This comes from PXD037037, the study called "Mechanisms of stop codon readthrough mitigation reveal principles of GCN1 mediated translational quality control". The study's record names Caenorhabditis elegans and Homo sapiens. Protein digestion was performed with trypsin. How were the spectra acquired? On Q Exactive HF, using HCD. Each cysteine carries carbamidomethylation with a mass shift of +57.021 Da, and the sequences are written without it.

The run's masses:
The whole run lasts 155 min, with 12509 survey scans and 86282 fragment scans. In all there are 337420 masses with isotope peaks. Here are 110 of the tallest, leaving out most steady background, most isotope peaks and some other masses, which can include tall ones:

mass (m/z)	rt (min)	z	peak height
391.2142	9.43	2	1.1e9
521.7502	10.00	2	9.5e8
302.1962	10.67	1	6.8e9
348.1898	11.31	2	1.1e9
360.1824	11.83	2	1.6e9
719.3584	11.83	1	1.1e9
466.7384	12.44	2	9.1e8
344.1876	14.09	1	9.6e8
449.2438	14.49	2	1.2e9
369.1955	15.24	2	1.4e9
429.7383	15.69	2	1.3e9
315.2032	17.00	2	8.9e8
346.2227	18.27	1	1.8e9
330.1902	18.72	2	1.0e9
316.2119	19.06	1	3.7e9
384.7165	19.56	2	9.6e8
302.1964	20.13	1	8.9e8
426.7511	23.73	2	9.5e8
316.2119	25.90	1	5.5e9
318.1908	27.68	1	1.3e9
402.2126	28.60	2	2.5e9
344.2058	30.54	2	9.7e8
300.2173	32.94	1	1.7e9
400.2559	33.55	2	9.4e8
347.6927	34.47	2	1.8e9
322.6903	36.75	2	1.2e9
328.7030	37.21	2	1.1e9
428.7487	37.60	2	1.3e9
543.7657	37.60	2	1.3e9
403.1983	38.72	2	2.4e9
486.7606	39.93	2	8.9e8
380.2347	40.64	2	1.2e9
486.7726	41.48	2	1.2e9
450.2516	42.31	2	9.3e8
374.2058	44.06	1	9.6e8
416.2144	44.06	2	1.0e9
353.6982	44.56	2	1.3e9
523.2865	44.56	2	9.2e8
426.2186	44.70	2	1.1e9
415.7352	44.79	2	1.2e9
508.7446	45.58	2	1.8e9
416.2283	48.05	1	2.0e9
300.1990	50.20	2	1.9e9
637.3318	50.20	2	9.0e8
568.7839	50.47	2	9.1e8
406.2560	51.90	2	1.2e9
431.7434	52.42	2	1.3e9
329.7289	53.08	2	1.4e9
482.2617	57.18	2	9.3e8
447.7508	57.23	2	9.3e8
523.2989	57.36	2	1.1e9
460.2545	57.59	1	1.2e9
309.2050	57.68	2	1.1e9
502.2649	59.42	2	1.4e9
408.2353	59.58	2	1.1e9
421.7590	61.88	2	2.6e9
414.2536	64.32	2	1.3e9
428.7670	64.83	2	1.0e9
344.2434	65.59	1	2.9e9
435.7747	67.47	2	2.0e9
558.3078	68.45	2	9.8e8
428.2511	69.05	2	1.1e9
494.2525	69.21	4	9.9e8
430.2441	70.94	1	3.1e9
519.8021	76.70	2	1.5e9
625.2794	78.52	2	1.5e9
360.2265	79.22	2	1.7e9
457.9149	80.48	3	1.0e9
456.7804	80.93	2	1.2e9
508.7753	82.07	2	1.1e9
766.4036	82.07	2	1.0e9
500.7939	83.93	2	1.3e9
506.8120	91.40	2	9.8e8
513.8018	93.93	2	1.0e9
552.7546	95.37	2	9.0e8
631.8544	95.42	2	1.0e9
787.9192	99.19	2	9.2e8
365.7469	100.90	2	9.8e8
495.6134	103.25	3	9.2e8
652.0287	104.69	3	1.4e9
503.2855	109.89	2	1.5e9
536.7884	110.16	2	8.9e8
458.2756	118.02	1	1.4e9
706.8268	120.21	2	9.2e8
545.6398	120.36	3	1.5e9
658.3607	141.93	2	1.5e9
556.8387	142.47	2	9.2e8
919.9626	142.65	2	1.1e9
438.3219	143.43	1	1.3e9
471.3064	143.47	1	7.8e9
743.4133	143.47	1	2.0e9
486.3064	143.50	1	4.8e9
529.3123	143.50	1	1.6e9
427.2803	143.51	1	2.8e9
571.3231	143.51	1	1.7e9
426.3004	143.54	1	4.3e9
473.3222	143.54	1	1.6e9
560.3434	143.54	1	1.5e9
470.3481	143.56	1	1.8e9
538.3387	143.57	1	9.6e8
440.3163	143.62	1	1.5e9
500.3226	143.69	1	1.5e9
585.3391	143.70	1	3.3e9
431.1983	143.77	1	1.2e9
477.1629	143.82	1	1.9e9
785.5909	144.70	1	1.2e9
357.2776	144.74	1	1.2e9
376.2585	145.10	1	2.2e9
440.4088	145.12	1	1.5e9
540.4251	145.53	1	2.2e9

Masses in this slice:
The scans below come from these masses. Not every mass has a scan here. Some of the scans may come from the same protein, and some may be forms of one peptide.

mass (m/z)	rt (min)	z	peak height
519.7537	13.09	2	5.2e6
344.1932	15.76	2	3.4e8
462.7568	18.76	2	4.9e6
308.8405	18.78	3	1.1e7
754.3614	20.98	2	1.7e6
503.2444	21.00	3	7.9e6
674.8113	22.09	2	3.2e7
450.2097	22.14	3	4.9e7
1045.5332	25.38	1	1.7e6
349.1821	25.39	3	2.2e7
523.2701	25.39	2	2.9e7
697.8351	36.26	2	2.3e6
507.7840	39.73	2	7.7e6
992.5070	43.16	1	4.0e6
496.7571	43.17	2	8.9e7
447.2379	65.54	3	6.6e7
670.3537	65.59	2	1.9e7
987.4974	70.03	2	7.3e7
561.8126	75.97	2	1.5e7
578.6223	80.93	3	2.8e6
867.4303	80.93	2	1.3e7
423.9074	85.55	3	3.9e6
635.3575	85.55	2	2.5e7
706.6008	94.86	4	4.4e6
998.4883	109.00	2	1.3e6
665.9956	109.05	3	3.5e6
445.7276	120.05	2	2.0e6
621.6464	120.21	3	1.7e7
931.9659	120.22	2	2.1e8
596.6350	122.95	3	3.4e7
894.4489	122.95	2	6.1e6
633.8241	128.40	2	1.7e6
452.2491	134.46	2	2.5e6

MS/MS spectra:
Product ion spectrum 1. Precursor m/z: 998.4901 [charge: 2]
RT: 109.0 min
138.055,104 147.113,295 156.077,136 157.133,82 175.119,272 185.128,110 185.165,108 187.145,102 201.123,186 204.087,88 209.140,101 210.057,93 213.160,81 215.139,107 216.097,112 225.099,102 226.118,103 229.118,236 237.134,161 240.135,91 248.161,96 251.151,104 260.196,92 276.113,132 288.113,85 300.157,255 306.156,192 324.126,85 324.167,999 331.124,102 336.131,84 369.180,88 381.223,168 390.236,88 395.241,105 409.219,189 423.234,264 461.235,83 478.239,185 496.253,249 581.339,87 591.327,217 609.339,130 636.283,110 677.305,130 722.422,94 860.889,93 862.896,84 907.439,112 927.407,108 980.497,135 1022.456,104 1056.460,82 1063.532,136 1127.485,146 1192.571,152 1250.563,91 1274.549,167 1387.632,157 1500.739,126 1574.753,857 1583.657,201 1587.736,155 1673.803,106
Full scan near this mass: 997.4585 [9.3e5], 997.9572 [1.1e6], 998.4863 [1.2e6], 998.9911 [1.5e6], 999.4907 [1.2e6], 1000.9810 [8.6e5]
Matches:
#1 SALHSILFAESYSENAEK (confidence 99%)
From: glucuronosyltransferase (ugt-41, O16922)
Annotation: [(147.113, "y1"), (331.124, "SEN internal"), (381.223, "a4"), (409.219, "b4"), (461.235, "y4"), (478.239, "b5-H2O"), (496.253, "b5"), (581.339, "a6"), (591.327, "b6-H2O"), (609.339, "b6"), (677.305, "y6"), (722.422, "b7"), (862.896, "y15^2+"), (927.407, "y8"), (1056.460, "y9"), (1127.485, "y10"), (1274.549, "y11"), (1387.632, "y12"), (1500.739, "y13"), (1587.736, "y14")]

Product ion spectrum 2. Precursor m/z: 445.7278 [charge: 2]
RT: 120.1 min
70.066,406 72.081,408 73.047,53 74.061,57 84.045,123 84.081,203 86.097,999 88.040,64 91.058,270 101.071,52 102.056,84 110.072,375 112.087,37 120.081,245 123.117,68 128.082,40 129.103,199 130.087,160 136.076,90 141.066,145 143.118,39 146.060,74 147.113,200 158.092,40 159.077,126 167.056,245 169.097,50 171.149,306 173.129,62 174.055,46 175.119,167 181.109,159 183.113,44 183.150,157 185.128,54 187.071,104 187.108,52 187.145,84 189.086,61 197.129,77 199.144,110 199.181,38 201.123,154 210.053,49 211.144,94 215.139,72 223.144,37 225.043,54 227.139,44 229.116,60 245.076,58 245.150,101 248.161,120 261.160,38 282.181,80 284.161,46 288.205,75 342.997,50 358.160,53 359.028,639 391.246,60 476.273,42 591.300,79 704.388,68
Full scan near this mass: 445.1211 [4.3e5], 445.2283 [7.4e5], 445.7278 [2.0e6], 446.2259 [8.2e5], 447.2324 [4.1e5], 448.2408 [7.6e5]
Matches:
#1 ADLDEVTK (confidence 80%)
#2 another sequence or form (confidence 20%)
From: Paramyosin (unc-15, P10567), if the peptide is right
Annotation: [(72.081, "immonium V"), (74.061, "immonium T"), (84.045, "immonium E-H2O"), (84.081, "immonium K-NH3"), (86.097, "immonium L/I"), (88.040, "immonium D"), (102.056, "immonium E"), (129.103, "y1-H2O"), (130.087, "y1-NH3"), (147.113, "y1"), (159.077, "a2"), (187.071, "b2"), (248.161, "y2"), (358.160, "LDE internal"), (476.273, "y4"), (591.300, "y5"), (704.388, "y6")]

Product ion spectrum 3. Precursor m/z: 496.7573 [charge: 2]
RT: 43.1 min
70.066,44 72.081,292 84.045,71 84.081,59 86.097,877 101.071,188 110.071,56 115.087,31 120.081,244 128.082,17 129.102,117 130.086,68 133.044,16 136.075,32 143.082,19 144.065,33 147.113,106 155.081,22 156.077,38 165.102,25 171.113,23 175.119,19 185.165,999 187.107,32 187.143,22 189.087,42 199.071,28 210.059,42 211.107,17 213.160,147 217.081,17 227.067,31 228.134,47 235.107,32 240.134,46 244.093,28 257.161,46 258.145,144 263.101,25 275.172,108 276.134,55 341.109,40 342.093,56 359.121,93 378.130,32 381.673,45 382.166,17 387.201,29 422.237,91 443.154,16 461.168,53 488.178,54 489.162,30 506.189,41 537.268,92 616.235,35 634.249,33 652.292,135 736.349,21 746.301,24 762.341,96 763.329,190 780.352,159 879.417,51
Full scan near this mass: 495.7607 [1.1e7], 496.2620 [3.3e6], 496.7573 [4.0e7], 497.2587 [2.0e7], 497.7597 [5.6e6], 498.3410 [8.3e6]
Matches:
#1 LVQDDFQK (confidence 99%)
From: Transmembrane protein 120 homolog (tmem-120, O76687)
Annotation: [(72.081, "immonium V"), (84.045, "immonium Q-NH3"), (84.081, "immonium K-NH3"), (86.097, "immonium L/I"), (101.071, "immonium Q"), (120.081, "immonium F"), (129.102, "y1-H2O"), (130.086, "y1-NH3"), (147.113, "y1"), (185.165, "a2"), (213.160, "b2"), (228.134, "VQ internal"), (235.107, "DF-CO internal"), (244.093, "QD internal"), (257.161, "y2-H2O"), (258.145, "y2-NH3"), (263.101, "DF internal"), (275.172, "y2"), (276.134, "FQ internal"), (359.121, "QDD internal"), (378.130, "DDF internal"), (381.673, "y6-H2O^2+"), (382.166, "y6-NH3^2+"), (422.237, "y3"), (506.189, "QDDF internal"), (537.268, "y4"), (652.292, "y5"), (762.341, "y6-H2O"), (763.329, "y6-NH3"), (780.352, "y6"), (879.417, "y7")]

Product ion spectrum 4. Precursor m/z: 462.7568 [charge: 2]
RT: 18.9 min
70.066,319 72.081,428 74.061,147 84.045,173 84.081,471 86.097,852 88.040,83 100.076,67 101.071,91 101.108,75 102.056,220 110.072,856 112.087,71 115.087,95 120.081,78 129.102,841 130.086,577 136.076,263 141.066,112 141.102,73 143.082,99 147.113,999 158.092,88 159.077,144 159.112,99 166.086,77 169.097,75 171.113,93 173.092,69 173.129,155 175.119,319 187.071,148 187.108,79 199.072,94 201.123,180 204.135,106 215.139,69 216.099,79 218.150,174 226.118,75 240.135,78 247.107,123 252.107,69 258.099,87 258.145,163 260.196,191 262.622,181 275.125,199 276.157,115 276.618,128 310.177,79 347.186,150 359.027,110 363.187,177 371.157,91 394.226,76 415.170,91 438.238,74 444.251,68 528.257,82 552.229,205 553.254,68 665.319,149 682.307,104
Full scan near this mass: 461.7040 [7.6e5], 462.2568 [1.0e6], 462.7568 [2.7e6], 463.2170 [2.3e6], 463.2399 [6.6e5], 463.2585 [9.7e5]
Matches:
#1 HHNYLLK (confidence 98%)
From: Transmembrane protein 120 homolog (tmem-120, O76687)
Annotation: [(84.081, "immonium K-NH3"), (86.097, "immonium L/I"), (101.108, "immonium K"), (110.072, "immonium H"), (129.102, "y1-H2O"), (130.086, "y1-NH3"), (136.076, "immonium Y"), (147.113, "y1"), (260.196, "y2"), (275.125, "b2"), (276.618, "b4^2+"), (371.157, "b3-H2O"), (394.226, "y6^2+"), (415.170, "HNY internal"), (528.257, "HNYL internal"), (552.229, "b4"), (665.319, "b5")]

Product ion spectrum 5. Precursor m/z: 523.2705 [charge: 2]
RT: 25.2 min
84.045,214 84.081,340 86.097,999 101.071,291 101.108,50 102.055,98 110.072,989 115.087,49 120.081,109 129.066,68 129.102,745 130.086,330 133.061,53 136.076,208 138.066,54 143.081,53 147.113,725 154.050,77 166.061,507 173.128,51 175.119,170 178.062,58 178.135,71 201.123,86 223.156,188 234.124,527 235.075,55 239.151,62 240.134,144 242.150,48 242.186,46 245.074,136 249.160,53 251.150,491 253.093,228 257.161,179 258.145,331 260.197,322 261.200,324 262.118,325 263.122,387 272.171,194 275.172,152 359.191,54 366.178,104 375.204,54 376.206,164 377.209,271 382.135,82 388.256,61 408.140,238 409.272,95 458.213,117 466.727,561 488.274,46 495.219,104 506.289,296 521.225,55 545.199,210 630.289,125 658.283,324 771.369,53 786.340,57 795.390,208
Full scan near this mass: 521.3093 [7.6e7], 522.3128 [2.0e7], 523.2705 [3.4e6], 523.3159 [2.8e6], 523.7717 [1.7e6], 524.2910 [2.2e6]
Matches:
#1 IHDEYIQK (confidence 99%)
From: Transmembrane protein 120 homolog (tmem-120, O76687)
Annotation: [(84.045, "immonium E-H2O"), (84.081, "immonium K-NH3"), (86.097, "immonium L/I"), (101.071, "immonium Q"), (101.108, "immonium K"), (102.055, "immonium E"), (110.072, "immonium H"), (129.102, "y1-H2O"), (130.086, "y1-NH3"), (136.076, "immonium Y"), (147.113, "y1"), (223.156, "a2"), (242.150, "IQ internal"), (251.150, "b2"), (253.093, "HD internal"), (257.161, "y2-H2O"), (258.145, "y2-NH3"), (275.172, "y2"), (366.178, "b3"), (382.135, "HDE internal"), (388.256, "y3"), (408.140, "DEY internal"), (458.213, "y7-NH3^2+"), (466.727, "y7^2+"), (495.219, "b4"), (521.225, "DEYI internal"), (545.199, "HDEY internal"), (630.289, "a5"), (658.283, "b5"), (771.369, "b6"), (795.390, "y6")]

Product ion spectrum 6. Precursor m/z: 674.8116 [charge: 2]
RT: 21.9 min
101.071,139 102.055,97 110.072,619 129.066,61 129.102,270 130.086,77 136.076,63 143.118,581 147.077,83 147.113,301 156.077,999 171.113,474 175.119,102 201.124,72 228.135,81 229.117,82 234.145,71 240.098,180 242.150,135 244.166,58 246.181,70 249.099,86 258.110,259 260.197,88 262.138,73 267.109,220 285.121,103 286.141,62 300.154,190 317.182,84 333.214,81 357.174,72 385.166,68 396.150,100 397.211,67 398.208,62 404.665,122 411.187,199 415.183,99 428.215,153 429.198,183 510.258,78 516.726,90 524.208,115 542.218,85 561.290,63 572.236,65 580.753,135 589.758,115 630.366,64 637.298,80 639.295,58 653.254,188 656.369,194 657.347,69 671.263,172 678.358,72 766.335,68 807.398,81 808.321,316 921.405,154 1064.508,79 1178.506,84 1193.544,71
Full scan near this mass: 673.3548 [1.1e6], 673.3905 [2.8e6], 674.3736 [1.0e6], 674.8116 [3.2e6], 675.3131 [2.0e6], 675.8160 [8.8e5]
Matches:
#1 AVEQLHEEQEH (confidence 99%)
From: Paramyosin (unc-15, P10567)
Annotation: [(101.071, "immonium Q"), (102.055, "immonium E"), (110.072, "immonium H"), (143.118, "a2"), (156.077, "y1"), (171.113, "b2"), (201.124, "VE-CO internal"), (229.117, "VE internal"), (240.098, "EQ-H2O internal"), (242.150, "QL internal"), (258.110, "EQ internal"), (267.109, "y2-H2O"), (285.121, "y2"), (300.154, "b3"), (396.150, "y3-NH3"), (404.665, "y6^2+"), (411.187, "b4-NH3"), (428.215, "b4"), (516.726, "y8-NH3^2+"), (524.208, "y4-H2O"), (542.218, "y4"), (580.753, "y9-H2O^2+"), (589.758, "y9^2+"), (639.295, "y10^2+"), (653.254, "y5-H2O"), (671.263, "y5"), (678.358, "b6"), (807.398, "b7"), (808.321, "y6"), (921.405, "y7"), (1064.508, "b9"), (1178.506, "y9"), (1193.544, "b10")]

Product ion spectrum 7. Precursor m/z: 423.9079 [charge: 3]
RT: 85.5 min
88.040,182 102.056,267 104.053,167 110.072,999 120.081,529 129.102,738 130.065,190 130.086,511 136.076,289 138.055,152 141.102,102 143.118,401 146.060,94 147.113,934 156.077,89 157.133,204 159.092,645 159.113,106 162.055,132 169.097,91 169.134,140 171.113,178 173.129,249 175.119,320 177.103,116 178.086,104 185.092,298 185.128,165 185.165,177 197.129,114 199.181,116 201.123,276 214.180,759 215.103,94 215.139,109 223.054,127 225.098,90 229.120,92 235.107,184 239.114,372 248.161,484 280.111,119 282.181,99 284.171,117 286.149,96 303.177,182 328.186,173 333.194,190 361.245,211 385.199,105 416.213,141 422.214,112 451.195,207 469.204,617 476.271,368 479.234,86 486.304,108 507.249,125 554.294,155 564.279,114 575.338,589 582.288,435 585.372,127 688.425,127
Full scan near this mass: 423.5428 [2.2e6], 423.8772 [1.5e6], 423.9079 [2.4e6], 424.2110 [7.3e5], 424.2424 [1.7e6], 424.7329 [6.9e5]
Matches:
#1 HTTEIIVDLTK (confidence 99%)
From: Sphingosine-1-phosphate lyase (spl-1, Q9Y194)
Annotation: [(88.040, "immonium D"), (102.056, "immonium E"), (110.072, "immonium H"), (129.102, "y1-H2O"), (130.086, "y1-NH3"), (147.113, "y1"), (235.107, "b4^2+"), (239.114, "b2"), (248.161, "y2"), (328.186, "IVD internal"), (361.245, "y3"), (451.195, "b4-H2O"), (469.204, "b4"), (476.271, "y4"), (554.294, "a5"), (564.279, "b5-H2O"), (575.338, "y5"), (582.288, "b5"), (688.425, "y6")]

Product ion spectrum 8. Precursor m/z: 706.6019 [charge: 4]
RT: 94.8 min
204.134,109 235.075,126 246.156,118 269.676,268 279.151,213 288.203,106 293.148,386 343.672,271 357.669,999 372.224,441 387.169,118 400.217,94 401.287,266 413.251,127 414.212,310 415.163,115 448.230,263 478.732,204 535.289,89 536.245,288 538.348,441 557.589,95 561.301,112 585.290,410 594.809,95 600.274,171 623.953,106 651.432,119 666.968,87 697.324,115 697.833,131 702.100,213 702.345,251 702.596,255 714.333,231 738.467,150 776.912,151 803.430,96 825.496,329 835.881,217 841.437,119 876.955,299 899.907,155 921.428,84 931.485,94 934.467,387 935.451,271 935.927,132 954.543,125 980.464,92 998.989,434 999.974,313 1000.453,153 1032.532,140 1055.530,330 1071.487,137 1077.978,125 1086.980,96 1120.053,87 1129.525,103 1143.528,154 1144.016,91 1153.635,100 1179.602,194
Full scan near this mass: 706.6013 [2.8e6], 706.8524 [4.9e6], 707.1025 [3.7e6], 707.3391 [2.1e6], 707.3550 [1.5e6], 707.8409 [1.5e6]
Matches:
#1 RYQHELEDAEGRADQAESSLHLIR (confidence 99%)
From: Paramyosin (unc-15, P10567)
Annotation: [(269.676, "y4^2+"), (288.203, "y2"), (293.148, "b4^2+"), (357.669, "b5^2+"), (401.287, "y3"), (413.251, "y7^2+"), (414.212, "b6^2+"), (448.230, "b3"), (478.732, "b7^2+"), (536.245, "b8^2+"), (538.348, "y4"), (557.589, "b14^3+"), (585.290, "b4"), (600.274, "b15^3+"), (623.953, "b16^3+"), (651.432, "y5"), (666.968, "b17^3+"), (702.100, "parent-H2O^4+"), (702.345, "parent-NH3^4+"), (702.596, "parent-NH3^4+ isotope"), (714.333, "b5"), (738.467, "y6"), (776.912, "y14^2+"), (825.496, "y7"), (835.881, "b14^2+"), (841.437, "y15^2+"), (876.955, "y16^2+"), (899.907, "b15^2+"), (934.467, "y17^2+"), (954.543, "y8"), (998.989, "y18^2+"), (1055.530, "y19^2+"), (1071.487, "b8"), (1077.978, "b19-H2O^2+"), (1086.980, "b19^2+"), (1120.053, "y20^2+"), (1143.528, "b20^2+"), (1153.635, "y10")]
Further peaks fit a co-eluting peptide: SM[+15.9949]FTQEISLDAR (2+), giving b2 235.075, y2 246.156, y5 561.301, y7 803.430, y8 931.485, y9 1032.532, y10 1179.602

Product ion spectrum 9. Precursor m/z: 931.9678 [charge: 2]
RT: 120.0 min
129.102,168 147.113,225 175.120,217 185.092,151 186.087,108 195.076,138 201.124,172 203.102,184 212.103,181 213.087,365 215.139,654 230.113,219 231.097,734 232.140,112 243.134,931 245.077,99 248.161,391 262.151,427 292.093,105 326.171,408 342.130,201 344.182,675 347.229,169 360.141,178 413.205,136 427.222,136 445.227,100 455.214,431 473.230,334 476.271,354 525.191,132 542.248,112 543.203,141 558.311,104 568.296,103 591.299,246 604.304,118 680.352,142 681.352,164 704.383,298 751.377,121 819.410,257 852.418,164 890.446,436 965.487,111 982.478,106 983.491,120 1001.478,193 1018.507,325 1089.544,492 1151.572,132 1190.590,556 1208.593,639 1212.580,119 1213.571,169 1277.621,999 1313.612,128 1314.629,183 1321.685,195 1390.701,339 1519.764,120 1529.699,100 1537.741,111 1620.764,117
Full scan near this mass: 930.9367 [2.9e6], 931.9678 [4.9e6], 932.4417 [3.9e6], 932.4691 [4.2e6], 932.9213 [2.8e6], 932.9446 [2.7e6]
Matches:
#1 LETELSTAQADLDEVTK (confidence 99%)
From: Paramyosin (unc-15, P10567)
Annotation: [(129.102, "y1-H2O"), (147.113, "y1"), (201.124, "LS internal"), (203.102, "ET-CO internal"), (213.087, "ET-H2O internal"), (215.139, "a2"), (231.097, "ET internal"), (243.134, "b2"), (245.077, "DE internal"), (248.161, "y2"), (326.171, "b3-H2O"), (342.130, "ETE-H2O internal"), (344.182, "b3"), (347.229, "y3"), (360.141, "ETE internal"), (445.227, "a4"), (455.214, "b4-H2O"), (473.230, "b4"), (476.271, "y4"), (568.296, "b5-H2O"), (591.299, "y5"), (704.383, "y6"), (751.377, "y14-H2O^2+"), (819.410, "y7"), (890.446, "y8"), (1001.478, "y9-NH3"), (1018.507, "y9"), (1089.544, "y10"), (1190.590, "y11"), (1277.621, "y12"), (1390.701, "y13")]

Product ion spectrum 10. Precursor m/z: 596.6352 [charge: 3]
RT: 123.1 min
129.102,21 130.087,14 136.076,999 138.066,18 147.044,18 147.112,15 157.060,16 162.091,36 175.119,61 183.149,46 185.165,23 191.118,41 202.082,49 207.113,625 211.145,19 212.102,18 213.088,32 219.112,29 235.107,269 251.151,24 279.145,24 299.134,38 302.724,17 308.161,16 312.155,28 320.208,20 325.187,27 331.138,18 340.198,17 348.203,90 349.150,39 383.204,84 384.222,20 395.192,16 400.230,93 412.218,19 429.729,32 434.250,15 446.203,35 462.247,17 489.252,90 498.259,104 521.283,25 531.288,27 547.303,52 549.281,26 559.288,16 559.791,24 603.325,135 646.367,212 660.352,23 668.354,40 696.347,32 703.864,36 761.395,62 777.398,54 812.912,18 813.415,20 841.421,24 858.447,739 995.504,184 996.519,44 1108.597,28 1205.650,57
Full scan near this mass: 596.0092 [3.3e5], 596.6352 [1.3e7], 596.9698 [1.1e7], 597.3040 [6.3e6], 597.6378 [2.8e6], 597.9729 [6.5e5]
Matches:
#1 YAFSNPLHPDVFPGAR (confidence 99%)
From: Sphingosine-1-phosphate lyase (spl-1, Q9Y194)
Annotation: [(136.076, "immonium Y"), (175.119, "y1"), (183.149, "PL-CO internal"), (191.118, "AF-CO internal"), (202.082, "SN internal"), (207.113, "a2"), (211.145, "PL internal"), (212.102, "NP internal"), (213.088, "PD internal"), (219.112, "AF internal"), (235.107, "b2"), (251.151, "LH internal"), (299.134, "SNP internal"), (312.155, "PDV internal"), (325.187, "NPL internal"), (331.138, "FSN-H2O internal"), (348.203, "PLH internal"), (349.150, "FSN internal"), (383.204, "y4-NH3"), (400.230, "y4"), (412.218, "SNPL internal"), (429.729, "y8^2+"), (446.203, "FSNP internal"), (462.247, "NPLH internal"), (489.252, "y9-H2O^2+"), (498.259, "y9^2+"), (547.303, "y5"), (603.325, "y11^2+"), (646.367, "y6"), (660.352, "y12^2+"), (703.864, "y13^2+"), (761.395, "y7"), (777.398, "y14^2+"), (812.912, "y15^2+"), (813.415, "y15^2+ isotope"), (841.421, "y8-NH3"), (858.447, "y8"), (995.504, "y9"), (1108.597, "y10"), (1205.650, "y11")]

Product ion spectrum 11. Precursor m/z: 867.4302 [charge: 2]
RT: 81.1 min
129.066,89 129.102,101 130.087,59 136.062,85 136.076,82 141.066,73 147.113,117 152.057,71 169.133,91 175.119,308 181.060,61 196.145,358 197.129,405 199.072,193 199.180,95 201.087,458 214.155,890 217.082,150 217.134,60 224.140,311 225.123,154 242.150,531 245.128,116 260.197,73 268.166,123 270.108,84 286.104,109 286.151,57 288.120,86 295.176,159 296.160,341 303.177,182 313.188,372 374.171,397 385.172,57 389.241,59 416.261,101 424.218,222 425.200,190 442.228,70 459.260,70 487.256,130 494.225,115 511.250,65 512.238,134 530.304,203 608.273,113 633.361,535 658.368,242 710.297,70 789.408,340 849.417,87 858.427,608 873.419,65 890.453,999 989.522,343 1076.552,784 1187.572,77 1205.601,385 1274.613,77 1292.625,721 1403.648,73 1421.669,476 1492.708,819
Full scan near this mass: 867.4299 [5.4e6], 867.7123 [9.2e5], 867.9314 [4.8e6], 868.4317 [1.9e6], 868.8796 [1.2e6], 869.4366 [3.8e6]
Matches:
#1 QLAESESVTMQNLQR (confidence 99%)
From: Paramyosin (unc-15, P10567)
Annotation: [(175.119, "y1"), (199.072, "ES-H2O internal"), (201.087, "AE internal"), (214.155, "a2"), (217.082, "ES internal"), (224.140, "b2-H2O"), (225.123, "b2-NH3"), (242.150, "b2"), (270.108, "AES-H2O internal"), (286.151, "y2-NH3"), (288.120, "AES internal"), (295.176, "b3-H2O"), (296.160, "b3-NH3"), (303.177, "y2"), (313.188, "b3"), (416.261, "y3"), (424.218, "b4-H2O"), (425.200, "b4-NH3"), (442.228, "b4"), (511.250, "b5-H2O"), (512.238, "b5-NH3"), (530.304, "y4"), (658.368, "y5"), (789.408, "y6"), (858.427, "parent-H2O^2+"), (873.419, "y7-NH3"), (890.453, "y7"), (989.522, "y8"), (1076.552, "y9"), (1187.572, "y10-H2O"), (1205.601, "y10"), (1274.613, "y11-H2O"), (1292.625, "y11"), (1403.648, "y12-H2O"), (1421.669, "y12"), (1492.708, "y13")]

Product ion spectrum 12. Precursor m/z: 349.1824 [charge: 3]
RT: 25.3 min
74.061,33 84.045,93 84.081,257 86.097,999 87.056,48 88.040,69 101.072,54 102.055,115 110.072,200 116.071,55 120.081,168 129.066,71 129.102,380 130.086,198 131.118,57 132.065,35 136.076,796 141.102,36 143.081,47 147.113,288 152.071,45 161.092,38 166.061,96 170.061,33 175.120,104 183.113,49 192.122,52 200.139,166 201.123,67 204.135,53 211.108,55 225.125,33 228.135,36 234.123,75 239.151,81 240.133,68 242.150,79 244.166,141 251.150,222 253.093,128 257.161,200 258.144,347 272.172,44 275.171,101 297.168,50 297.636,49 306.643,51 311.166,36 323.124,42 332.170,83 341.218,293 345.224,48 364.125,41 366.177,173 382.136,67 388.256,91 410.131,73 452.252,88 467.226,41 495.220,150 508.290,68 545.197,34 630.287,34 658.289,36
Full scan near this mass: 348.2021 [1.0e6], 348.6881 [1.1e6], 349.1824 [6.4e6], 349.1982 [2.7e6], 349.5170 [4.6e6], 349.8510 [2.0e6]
Same neutral mass as scan 5, at another charge and at about the same time. Shared peaks include that scan's b2, b3, b4, b5, y1, y2 and y3.
Matches:
#1 IHDEYIQK (confidence 99%)
From: Transmembrane protein 120 homolog (tmem-120, O76687)
Annotation: [(74.061, "y1^2+"), (84.045, "immonium E-H2O"), (84.081, "immonium K-NH3"), (86.097, "immonium L/I"), (88.040, "immonium D"), (101.072, "immonium Q"), (102.055, "immonium E"), (110.072, "immonium H"), (129.102, "y1-H2O"), (130.086, "y1-NH3"), (136.076, "immonium Y"), (147.113, "y1"), (242.150, "IQ internal"), (251.150, "b2"), (253.093, "HD internal"), (257.161, "y2-H2O"), (258.144, "y2-NH3"), (275.171, "y2"), (332.170, "y5-NH3^2+"), (364.125, "HDE-H2O internal"), (366.177, "b3"), (382.136, "HDE internal"), (388.256, "y3"), (467.226, "a4"), (495.220, "b4"), (545.197, "HDEY internal"), (630.287, "a5"), (658.289, "b5")]

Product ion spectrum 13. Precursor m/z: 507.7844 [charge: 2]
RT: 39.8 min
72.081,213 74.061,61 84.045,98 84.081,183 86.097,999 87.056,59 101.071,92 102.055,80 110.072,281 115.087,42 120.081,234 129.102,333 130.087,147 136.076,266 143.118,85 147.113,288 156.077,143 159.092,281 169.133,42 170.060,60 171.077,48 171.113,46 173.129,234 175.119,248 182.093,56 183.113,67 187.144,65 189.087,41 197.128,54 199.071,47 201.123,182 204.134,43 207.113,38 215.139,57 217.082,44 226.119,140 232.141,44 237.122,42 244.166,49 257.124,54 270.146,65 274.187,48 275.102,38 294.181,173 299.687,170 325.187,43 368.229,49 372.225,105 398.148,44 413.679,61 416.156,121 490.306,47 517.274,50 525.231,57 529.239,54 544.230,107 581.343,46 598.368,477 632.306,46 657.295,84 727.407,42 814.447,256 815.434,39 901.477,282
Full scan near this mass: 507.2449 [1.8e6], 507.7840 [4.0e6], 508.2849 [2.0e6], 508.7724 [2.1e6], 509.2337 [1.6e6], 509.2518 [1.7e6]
Matches:
#1 ISSEPQVVR (confidence 99%)
From: Cap-specific mRNA (nucleoside-2'-O-)-methyltransferase 1 (cmtr-1, Q9NAA5)
Annotation: [(72.081, "immonium V"), (84.045, "immonium E-H2O"), (86.097, "immonium L/I"), (101.071, "immonium Q"), (102.055, "immonium E"), (173.129, "a2"), (175.119, "y1"), (183.113, "b2-H2O"), (189.087, "SE-CO internal"), (199.071, "SE-H2O internal"), (201.123, "b2"), (217.082, "SE internal"), (226.119, "PQ internal"), (270.146, "b3-H2O"), (274.187, "y2"), (299.687, "y5^2+"), (325.187, "PQV internal"), (581.343, "y5-NH3"), (598.368, "y5"), (727.407, "y6"), (814.447, "y7"), (901.477, "y8")]

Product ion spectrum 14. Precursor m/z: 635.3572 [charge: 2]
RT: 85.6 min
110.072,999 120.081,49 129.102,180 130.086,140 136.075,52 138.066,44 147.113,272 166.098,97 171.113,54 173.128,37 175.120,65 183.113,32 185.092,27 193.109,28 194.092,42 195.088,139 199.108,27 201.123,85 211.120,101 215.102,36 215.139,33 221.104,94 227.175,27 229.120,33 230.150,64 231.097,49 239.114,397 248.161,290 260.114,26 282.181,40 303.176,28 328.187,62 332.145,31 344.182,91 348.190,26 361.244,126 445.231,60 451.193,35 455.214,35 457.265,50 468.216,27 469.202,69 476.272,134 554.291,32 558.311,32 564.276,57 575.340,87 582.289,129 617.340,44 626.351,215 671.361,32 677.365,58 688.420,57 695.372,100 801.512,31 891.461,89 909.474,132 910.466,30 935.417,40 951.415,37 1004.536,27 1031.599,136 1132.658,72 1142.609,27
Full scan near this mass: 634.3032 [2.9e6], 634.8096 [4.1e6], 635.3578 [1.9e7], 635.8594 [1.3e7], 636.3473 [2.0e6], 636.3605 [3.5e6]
Same neutral mass as scan 7, in a different charge state and at about the same time. Shared peaks include that scan's b4, b5, y1, y2, y3, y4, y5 and y6.
Matches:
#1 HTTEIIVDLTK (confidence 99%)
From: Sphingosine-1-phosphate lyase (spl-1, Q9Y194)
Annotation: [(110.072, "immonium H"), (129.102, "y1-H2O"), (130.086, "y1-NH3"), (147.113, "y1"), (201.123, "DL-CO internal"), (211.120, "a2"), (215.102, "VD internal"), (215.139, "LT internal"), (221.104, "b2-H2O"), (227.175, "II internal"), (229.120, "DL internal"), (230.150, "y2-H2O"), (231.097, "TE internal"), (239.114, "b2"), (248.161, "y2"), (328.187, "IVD internal"), (332.145, "TTE internal"), (344.182, "TEI internal"), (348.190, "b6^2+"), (361.244, "y3"), (445.231, "TTEI internal"), (451.193, "b4-H2O"), (457.265, "y8-NH3^2+"), (469.202, "b4"), (476.272, "y4"), (554.291, "a5"), (558.311, "y5-NH3"), (564.276, "b5-H2O"), (575.340, "y5"), (582.289, "b5"), (626.351, "parent-H2O^2+"), (677.365, "b6-H2O"), (688.420, "y6"), (695.372, "b6"), (801.512, "y7"), (891.461, "b8-H2O"), (909.474, "b8"), (1004.536, "b9-H2O"), (1031.599, "y9")]

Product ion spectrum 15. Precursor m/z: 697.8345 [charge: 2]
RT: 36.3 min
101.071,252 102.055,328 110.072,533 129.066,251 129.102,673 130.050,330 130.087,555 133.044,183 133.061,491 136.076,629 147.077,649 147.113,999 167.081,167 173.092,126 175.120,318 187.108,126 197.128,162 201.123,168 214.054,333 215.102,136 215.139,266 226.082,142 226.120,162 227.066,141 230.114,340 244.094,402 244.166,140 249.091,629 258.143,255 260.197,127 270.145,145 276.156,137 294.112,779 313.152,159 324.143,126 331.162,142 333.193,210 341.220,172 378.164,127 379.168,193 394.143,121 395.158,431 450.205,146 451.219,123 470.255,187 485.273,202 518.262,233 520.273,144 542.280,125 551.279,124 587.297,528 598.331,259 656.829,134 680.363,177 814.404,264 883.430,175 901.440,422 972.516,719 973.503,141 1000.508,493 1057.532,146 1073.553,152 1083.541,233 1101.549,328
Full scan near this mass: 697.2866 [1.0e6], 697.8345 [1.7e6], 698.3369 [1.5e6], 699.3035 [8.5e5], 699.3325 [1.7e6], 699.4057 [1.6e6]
Matches:
#1 RQLAESESVTM[+15.9949]Q (confidence 99%)
From: Paramyosin (unc-15, P10567)
Annotation: [(101.071, "immonium Q"), (102.055, "immonium E"), (129.066, "y1-H2O"), (130.050, "y1-NH3"), (147.077, "y1"), (230.114, "y2-CH4SO"), (294.112, "y2"), (331.162, "y3-CH4SO"), (395.158, "y3"), (451.219, "b8^2+"), (542.280, "b10-H2O^2+"), (551.279, "b10^2+"), (598.331, "b5"), (814.404, "b7"), (883.430, "b8-H2O"), (901.440, "b8"), (972.516, "a9"), (1000.508, "b9"), (1073.553, "a10"), (1083.541, "b10-H2O"), (1101.549, "b10")]

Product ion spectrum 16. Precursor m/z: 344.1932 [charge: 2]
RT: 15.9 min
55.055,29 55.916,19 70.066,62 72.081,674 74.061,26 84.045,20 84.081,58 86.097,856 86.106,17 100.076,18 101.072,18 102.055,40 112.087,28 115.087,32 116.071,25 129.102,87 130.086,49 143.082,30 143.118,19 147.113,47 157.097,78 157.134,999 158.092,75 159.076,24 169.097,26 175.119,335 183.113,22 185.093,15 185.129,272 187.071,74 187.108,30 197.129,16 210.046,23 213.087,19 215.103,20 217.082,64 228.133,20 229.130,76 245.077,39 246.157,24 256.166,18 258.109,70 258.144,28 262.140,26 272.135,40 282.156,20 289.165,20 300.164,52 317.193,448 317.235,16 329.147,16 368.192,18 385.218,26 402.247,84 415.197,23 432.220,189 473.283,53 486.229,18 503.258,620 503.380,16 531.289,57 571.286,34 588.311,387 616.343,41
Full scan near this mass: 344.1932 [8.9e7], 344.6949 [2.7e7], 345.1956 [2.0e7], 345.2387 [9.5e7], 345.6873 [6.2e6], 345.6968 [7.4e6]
Matches:
#1 ALADAAR (confidence 95%)
From: Paramyosin (unc-15, P10567)
Annotation: [(86.097, "immonium L/I"), (112.087, "immonium R-NH3"), (115.087, "AA-CO internal"), (143.082, "AA internal"), (157.134, "a2"), (158.092, "y1-NH3"), (159.076, "AD-CO internal"), (175.119, "y1"), (185.129, "b2"), (187.071, "AD internal"), (229.130, "y2-NH3"), (246.157, "y2"), (256.166, "b3"), (258.109, "ADA internal"), (300.164, "y3-NH3"), (317.193, "y3"), (329.147, "ADAA internal"), (415.197, "y4-NH3"), (432.220, "y4"), (486.229, "y5-NH3"), (503.258, "y5"), (616.343, "y6")]

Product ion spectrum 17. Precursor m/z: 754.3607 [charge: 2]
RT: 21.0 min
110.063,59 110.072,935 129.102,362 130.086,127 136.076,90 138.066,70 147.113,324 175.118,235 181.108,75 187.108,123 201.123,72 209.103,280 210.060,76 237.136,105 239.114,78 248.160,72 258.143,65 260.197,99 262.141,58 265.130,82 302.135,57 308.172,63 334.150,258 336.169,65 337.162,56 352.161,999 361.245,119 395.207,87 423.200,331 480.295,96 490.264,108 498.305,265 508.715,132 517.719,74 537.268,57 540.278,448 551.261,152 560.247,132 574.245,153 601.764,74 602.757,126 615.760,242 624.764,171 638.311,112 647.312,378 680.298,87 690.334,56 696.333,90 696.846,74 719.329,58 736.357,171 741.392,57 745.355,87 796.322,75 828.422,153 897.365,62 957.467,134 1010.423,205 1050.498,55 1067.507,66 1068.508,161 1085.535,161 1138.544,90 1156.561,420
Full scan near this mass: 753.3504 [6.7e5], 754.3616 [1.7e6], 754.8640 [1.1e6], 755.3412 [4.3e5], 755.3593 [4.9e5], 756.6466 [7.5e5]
Matches:
#1 DVHAQESGADHTLK (confidence 99%)
From: Thyroglobulin type-1 domain-containing protein (test-1, O44466)
Annotation: [(110.072, "immonium H"), (129.102, "y1-H2O"), (130.086, "y1-NH3"), (147.113, "y1"), (181.108, "HA-CO internal"), (187.108, "a2"), (209.103, "HA internal"), (237.136, "VH internal"), (239.114, "HT internal"), (260.197, "y2"), (308.172, "VHA internal"), (334.150, "b3-H2O"), (337.162, "HAQ internal"), (352.161, "b3"), (361.245, "y3"), (395.207, "a4"), (423.200, "b4"), (480.295, "y4-H2O"), (498.305, "y4"), (551.261, "b5"), (574.245, "b11^2+"), (615.760, "b12-H2O^2+"), (624.764, "b12^2+"), (638.311, "y12-H2O^2+"), (647.312, "y12^2+"), (680.298, "b6"), (696.846, "y13^2+"), (741.392, "y7"), (745.355, "parent-H2O^2+"), (828.422, "y8"), (957.467, "y9"), (1010.423, "b10"), (1067.507, "y10-H2O"), (1068.508, "y10-NH3"), (1085.535, "y10"), (1138.544, "y11-H2O"), (1156.561, "y11")]

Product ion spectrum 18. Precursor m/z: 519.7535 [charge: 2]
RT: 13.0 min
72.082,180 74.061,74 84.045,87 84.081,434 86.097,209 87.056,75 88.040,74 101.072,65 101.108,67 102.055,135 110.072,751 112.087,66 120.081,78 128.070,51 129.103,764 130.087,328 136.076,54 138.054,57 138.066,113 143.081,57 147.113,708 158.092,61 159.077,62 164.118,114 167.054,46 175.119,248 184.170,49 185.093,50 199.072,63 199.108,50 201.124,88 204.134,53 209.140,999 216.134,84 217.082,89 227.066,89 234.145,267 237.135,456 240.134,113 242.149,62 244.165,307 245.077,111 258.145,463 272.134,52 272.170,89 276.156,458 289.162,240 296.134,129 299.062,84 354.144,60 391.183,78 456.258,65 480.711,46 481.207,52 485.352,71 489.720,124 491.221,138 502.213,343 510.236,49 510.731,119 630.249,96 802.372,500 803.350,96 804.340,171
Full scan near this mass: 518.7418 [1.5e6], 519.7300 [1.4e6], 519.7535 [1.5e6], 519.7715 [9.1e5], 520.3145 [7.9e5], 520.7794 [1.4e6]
Matches:
#1 HVPVDSDNR (confidence 98%)
From: Sphingosine-1-phosphate lyase (spl-1, Q9Y194)
Annotation: [(72.082, "immonium V"), (87.056, "immonium N"), (88.040, "immonium D"), (110.072, "immonium H"), (112.087, "immonium R-NH3"), (158.092, "y1-NH3"), (175.119, "y1"), (209.140, "a2"), (237.135, "b2"), (272.134, "y2-NH3"), (289.162, "y2"), (491.221, "y4"), (802.372, "y7")]

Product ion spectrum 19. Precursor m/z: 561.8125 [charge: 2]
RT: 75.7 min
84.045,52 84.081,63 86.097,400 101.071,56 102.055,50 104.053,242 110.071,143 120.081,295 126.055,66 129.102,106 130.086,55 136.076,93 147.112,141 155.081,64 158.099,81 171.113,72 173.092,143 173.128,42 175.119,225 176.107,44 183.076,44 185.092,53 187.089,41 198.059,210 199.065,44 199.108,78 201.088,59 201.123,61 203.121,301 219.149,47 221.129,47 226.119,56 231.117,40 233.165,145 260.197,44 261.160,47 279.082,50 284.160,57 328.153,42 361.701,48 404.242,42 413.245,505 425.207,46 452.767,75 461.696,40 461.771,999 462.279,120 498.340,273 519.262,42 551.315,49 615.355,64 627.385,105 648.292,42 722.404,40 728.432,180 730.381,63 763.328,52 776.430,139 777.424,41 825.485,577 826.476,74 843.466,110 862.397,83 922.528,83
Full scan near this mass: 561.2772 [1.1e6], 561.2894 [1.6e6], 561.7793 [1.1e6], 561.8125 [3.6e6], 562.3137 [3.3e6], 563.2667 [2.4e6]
Matches:
#1 EAPPTEPLLR (confidence 99%)
From: Transmembrane protein 120 homolog (tmem-120, O76687)
Annotation: [(84.045, "immonium E-H2O"), (86.097, "immonium L/I"), (102.055, "a1"), (171.113, "PT-CO internal"), (173.092, "a2"), (175.119, "y1"), (183.076, "b2-H2O"), (199.108, "PT internal"), (201.088, "b2"), (328.153, "PTE internal"), (404.242, "y7-H2O^2+"), (413.245, "y7^2+"), (425.207, "PPTE internal"), (452.767, "y8-H2O^2+"), (461.771, "y8^2+"), (498.340, "y4"), (627.385, "y5"), (728.432, "y6"), (825.485, "y7"), (922.528, "y8")]

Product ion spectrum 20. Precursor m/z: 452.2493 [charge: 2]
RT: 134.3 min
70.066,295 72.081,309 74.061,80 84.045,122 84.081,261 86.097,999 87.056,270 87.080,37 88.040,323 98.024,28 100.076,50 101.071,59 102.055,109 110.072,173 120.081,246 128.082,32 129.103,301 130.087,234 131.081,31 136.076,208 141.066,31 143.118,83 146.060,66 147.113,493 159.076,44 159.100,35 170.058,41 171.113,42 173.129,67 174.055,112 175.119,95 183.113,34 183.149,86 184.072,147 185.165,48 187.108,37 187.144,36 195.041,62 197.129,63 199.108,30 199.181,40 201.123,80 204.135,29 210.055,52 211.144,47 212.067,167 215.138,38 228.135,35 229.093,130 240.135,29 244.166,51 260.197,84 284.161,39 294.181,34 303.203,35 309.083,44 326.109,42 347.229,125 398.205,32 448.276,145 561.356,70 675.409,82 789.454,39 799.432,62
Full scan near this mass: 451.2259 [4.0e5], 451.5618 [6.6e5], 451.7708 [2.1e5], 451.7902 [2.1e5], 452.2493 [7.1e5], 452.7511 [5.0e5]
Matches:
#1 NNNLTSIK (confidence 99%)
From: Paramyosin (unc-15, P10567)
Annotation: [(74.061, "immonium T"), (84.081, "immonium K-NH3"), (86.097, "immonium L/I"), (87.056, "a1"), (129.103, "y1-H2O"), (130.087, "y1-NH3"), (147.113, "y1"), (212.067, "b2-NH3"), (229.093, "b2"), (260.197, "y2"), (326.109, "b3-NH3"), (347.229, "y3"), (448.276, "y4"), (561.356, "y5"), (675.409, "y6"), (789.454, "y7")]

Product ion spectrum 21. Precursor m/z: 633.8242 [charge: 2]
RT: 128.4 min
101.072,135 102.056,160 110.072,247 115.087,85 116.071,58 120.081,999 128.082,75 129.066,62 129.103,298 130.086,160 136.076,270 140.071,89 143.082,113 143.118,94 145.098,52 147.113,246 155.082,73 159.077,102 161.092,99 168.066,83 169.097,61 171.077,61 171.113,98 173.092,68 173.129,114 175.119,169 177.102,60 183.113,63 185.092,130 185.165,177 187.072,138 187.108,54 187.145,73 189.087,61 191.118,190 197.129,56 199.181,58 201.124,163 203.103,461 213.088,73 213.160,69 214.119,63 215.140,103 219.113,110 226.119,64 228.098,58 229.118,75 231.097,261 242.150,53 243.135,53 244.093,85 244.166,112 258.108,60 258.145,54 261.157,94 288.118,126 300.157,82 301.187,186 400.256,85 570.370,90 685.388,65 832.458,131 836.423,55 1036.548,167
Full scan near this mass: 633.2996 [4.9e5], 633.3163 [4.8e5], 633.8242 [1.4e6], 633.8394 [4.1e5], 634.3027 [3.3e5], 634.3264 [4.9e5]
Matches:
#1 TEGFFDGLVGPK (confidence 99%)
From: WD repeat-containing protein 55 (3E324, G5EEZ4)
Annotation: [(102.056, "immonium E"), (120.081, "immonium F"), (129.103, "y1-H2O"), (130.086, "y1-NH3"), (147.113, "y1"), (203.103, "a2"), (213.088, "b2-H2O"), (231.097, "b2"), (244.166, "y2"), (288.118, "b3"), (301.187, "y3"), (400.256, "y4"), (685.388, "y7"), (832.458, "y8"), (1036.548, "y10")]

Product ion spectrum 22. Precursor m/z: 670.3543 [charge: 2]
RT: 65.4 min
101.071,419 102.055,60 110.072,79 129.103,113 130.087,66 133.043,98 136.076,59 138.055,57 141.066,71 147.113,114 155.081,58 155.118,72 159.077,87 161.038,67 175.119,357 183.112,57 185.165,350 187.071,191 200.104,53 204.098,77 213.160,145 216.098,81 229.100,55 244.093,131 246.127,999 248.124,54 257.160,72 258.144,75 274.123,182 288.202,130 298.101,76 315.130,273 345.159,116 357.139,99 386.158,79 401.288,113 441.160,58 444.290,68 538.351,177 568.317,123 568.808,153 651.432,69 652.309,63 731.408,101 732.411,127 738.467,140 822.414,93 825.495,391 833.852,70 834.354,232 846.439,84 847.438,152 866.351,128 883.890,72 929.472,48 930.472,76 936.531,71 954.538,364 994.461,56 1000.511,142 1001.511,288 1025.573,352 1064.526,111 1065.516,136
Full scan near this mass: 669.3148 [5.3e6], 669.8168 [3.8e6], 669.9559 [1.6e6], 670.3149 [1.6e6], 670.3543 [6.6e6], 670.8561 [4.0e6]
Against scan 8, this peptide measures about 1483.68 Da lighter. Shared peaks include scan 8's y2, y3, y4, y5, y6, y7 and y8.
Matches:
#1 ADQAESSLHLIR (confidence 99%)
From: Paramyosin (unc-15, P10567)
Annotation: [(101.071, "immonium Q"), (102.055, "immonium E"), (110.072, "immonium H"), (159.077, "a2"), (175.119, "y1"), (187.071, "b2"), (288.202, "y2"), (298.101, "b3-NH3"), (315.130, "b3"), (401.288, "y3"), (538.351, "y4"), (568.317, "y10-H2O^2+"), (568.808, "y10-NH3^2+"), (651.432, "y5"), (738.467, "y6"), (825.495, "y7"), (936.531, "y8-H2O"), (954.538, "y8"), (1025.573, "y9")]

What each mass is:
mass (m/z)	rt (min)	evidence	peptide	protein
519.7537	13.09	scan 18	HVPVDSDNR	spl-1
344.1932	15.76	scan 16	ALADAAR	unc-15
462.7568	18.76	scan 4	HHNYLLK	tmem-120
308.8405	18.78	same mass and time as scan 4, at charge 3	HHNYLLK	tmem-120
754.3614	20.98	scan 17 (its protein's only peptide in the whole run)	DVHAQESGADHTLK	test-1 (rests on one peptide)
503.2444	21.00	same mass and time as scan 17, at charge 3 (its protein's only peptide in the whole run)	DVHAQESGADHTLK	test-1 (rests on one peptide)
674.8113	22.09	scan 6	AVEQLHEEQEH	unc-15
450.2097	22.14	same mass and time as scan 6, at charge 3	AVEQLHEEQEH	unc-15
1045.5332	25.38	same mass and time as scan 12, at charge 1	IHDEYIQK	tmem-120
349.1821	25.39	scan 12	IHDEYIQK	tmem-120
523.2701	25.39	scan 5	IHDEYIQK	tmem-120
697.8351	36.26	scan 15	RQLAESESVTM[+15.9949]Q	unc-15
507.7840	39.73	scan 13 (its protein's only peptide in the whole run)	ISSEPQVVR	cmtr-1 (rests on one peptide)
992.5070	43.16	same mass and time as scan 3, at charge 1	LVQDDFQK	tmem-120
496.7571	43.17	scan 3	LVQDDFQK	tmem-120
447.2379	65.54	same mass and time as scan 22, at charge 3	ADQAESSLHLIR	unc-15
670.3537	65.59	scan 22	ADQAESSLHLIR	unc-15
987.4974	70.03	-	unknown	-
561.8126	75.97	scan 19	EAPPTEPLLR	tmem-120
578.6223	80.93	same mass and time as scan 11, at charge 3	QLAESESVTMQNLQR	unc-15
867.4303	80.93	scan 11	QLAESESVTMQNLQR	unc-15
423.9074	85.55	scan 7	HTTEIIVDLTK	spl-1
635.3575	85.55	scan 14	HTTEIIVDLTK	spl-1
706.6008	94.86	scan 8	RYQHELEDAEGRADQAESSLHLIR	unc-15
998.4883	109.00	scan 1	SALHSILFAESYSENAEK	ugt-41
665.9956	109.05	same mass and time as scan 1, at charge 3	SALHSILFAESYSENAEK	ugt-41
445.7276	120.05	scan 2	ADLDEVTK (uncertain)	unc-15, if the peptide is right
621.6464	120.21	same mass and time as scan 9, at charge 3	LETELSTAQADLDEVTK	unc-15
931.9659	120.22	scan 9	LETELSTAQADLDEVTK	unc-15
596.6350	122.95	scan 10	YAFSNPLHPDVFPGAR	spl-1
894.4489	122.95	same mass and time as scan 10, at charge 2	YAFSNPLHPDVFPGAR	spl-1
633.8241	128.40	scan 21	TEGFFDGLVGPK	3E324
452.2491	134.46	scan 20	NNNLTSIK	unc-15

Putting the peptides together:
- Scans 3, 4, 5, 12 and 19: 4 peptides of Transmembrane protein 120 homolog (tmem-120, O76687). These scans cover residues 12-19, 23-30, 47-53 and 362-371 of its 384 residues.
- Scans 6, 8, 9, 11, 15, 16, 20 and 22: 8 peptides of Paramyosin (unc-15, P10567). These scans cover residues 648-655, 658-674, 686-703, 808-823 and 826-849 of its 872 residues. Scan 2 may belong here too.
- Scans 7, 10, 14 and 18: 3 peptides of Sphingosine-1-phosphate lyase (spl-1, Q9Y194). These scans cover residues 6-16, 162-177 and 253-261 of its 552 residues.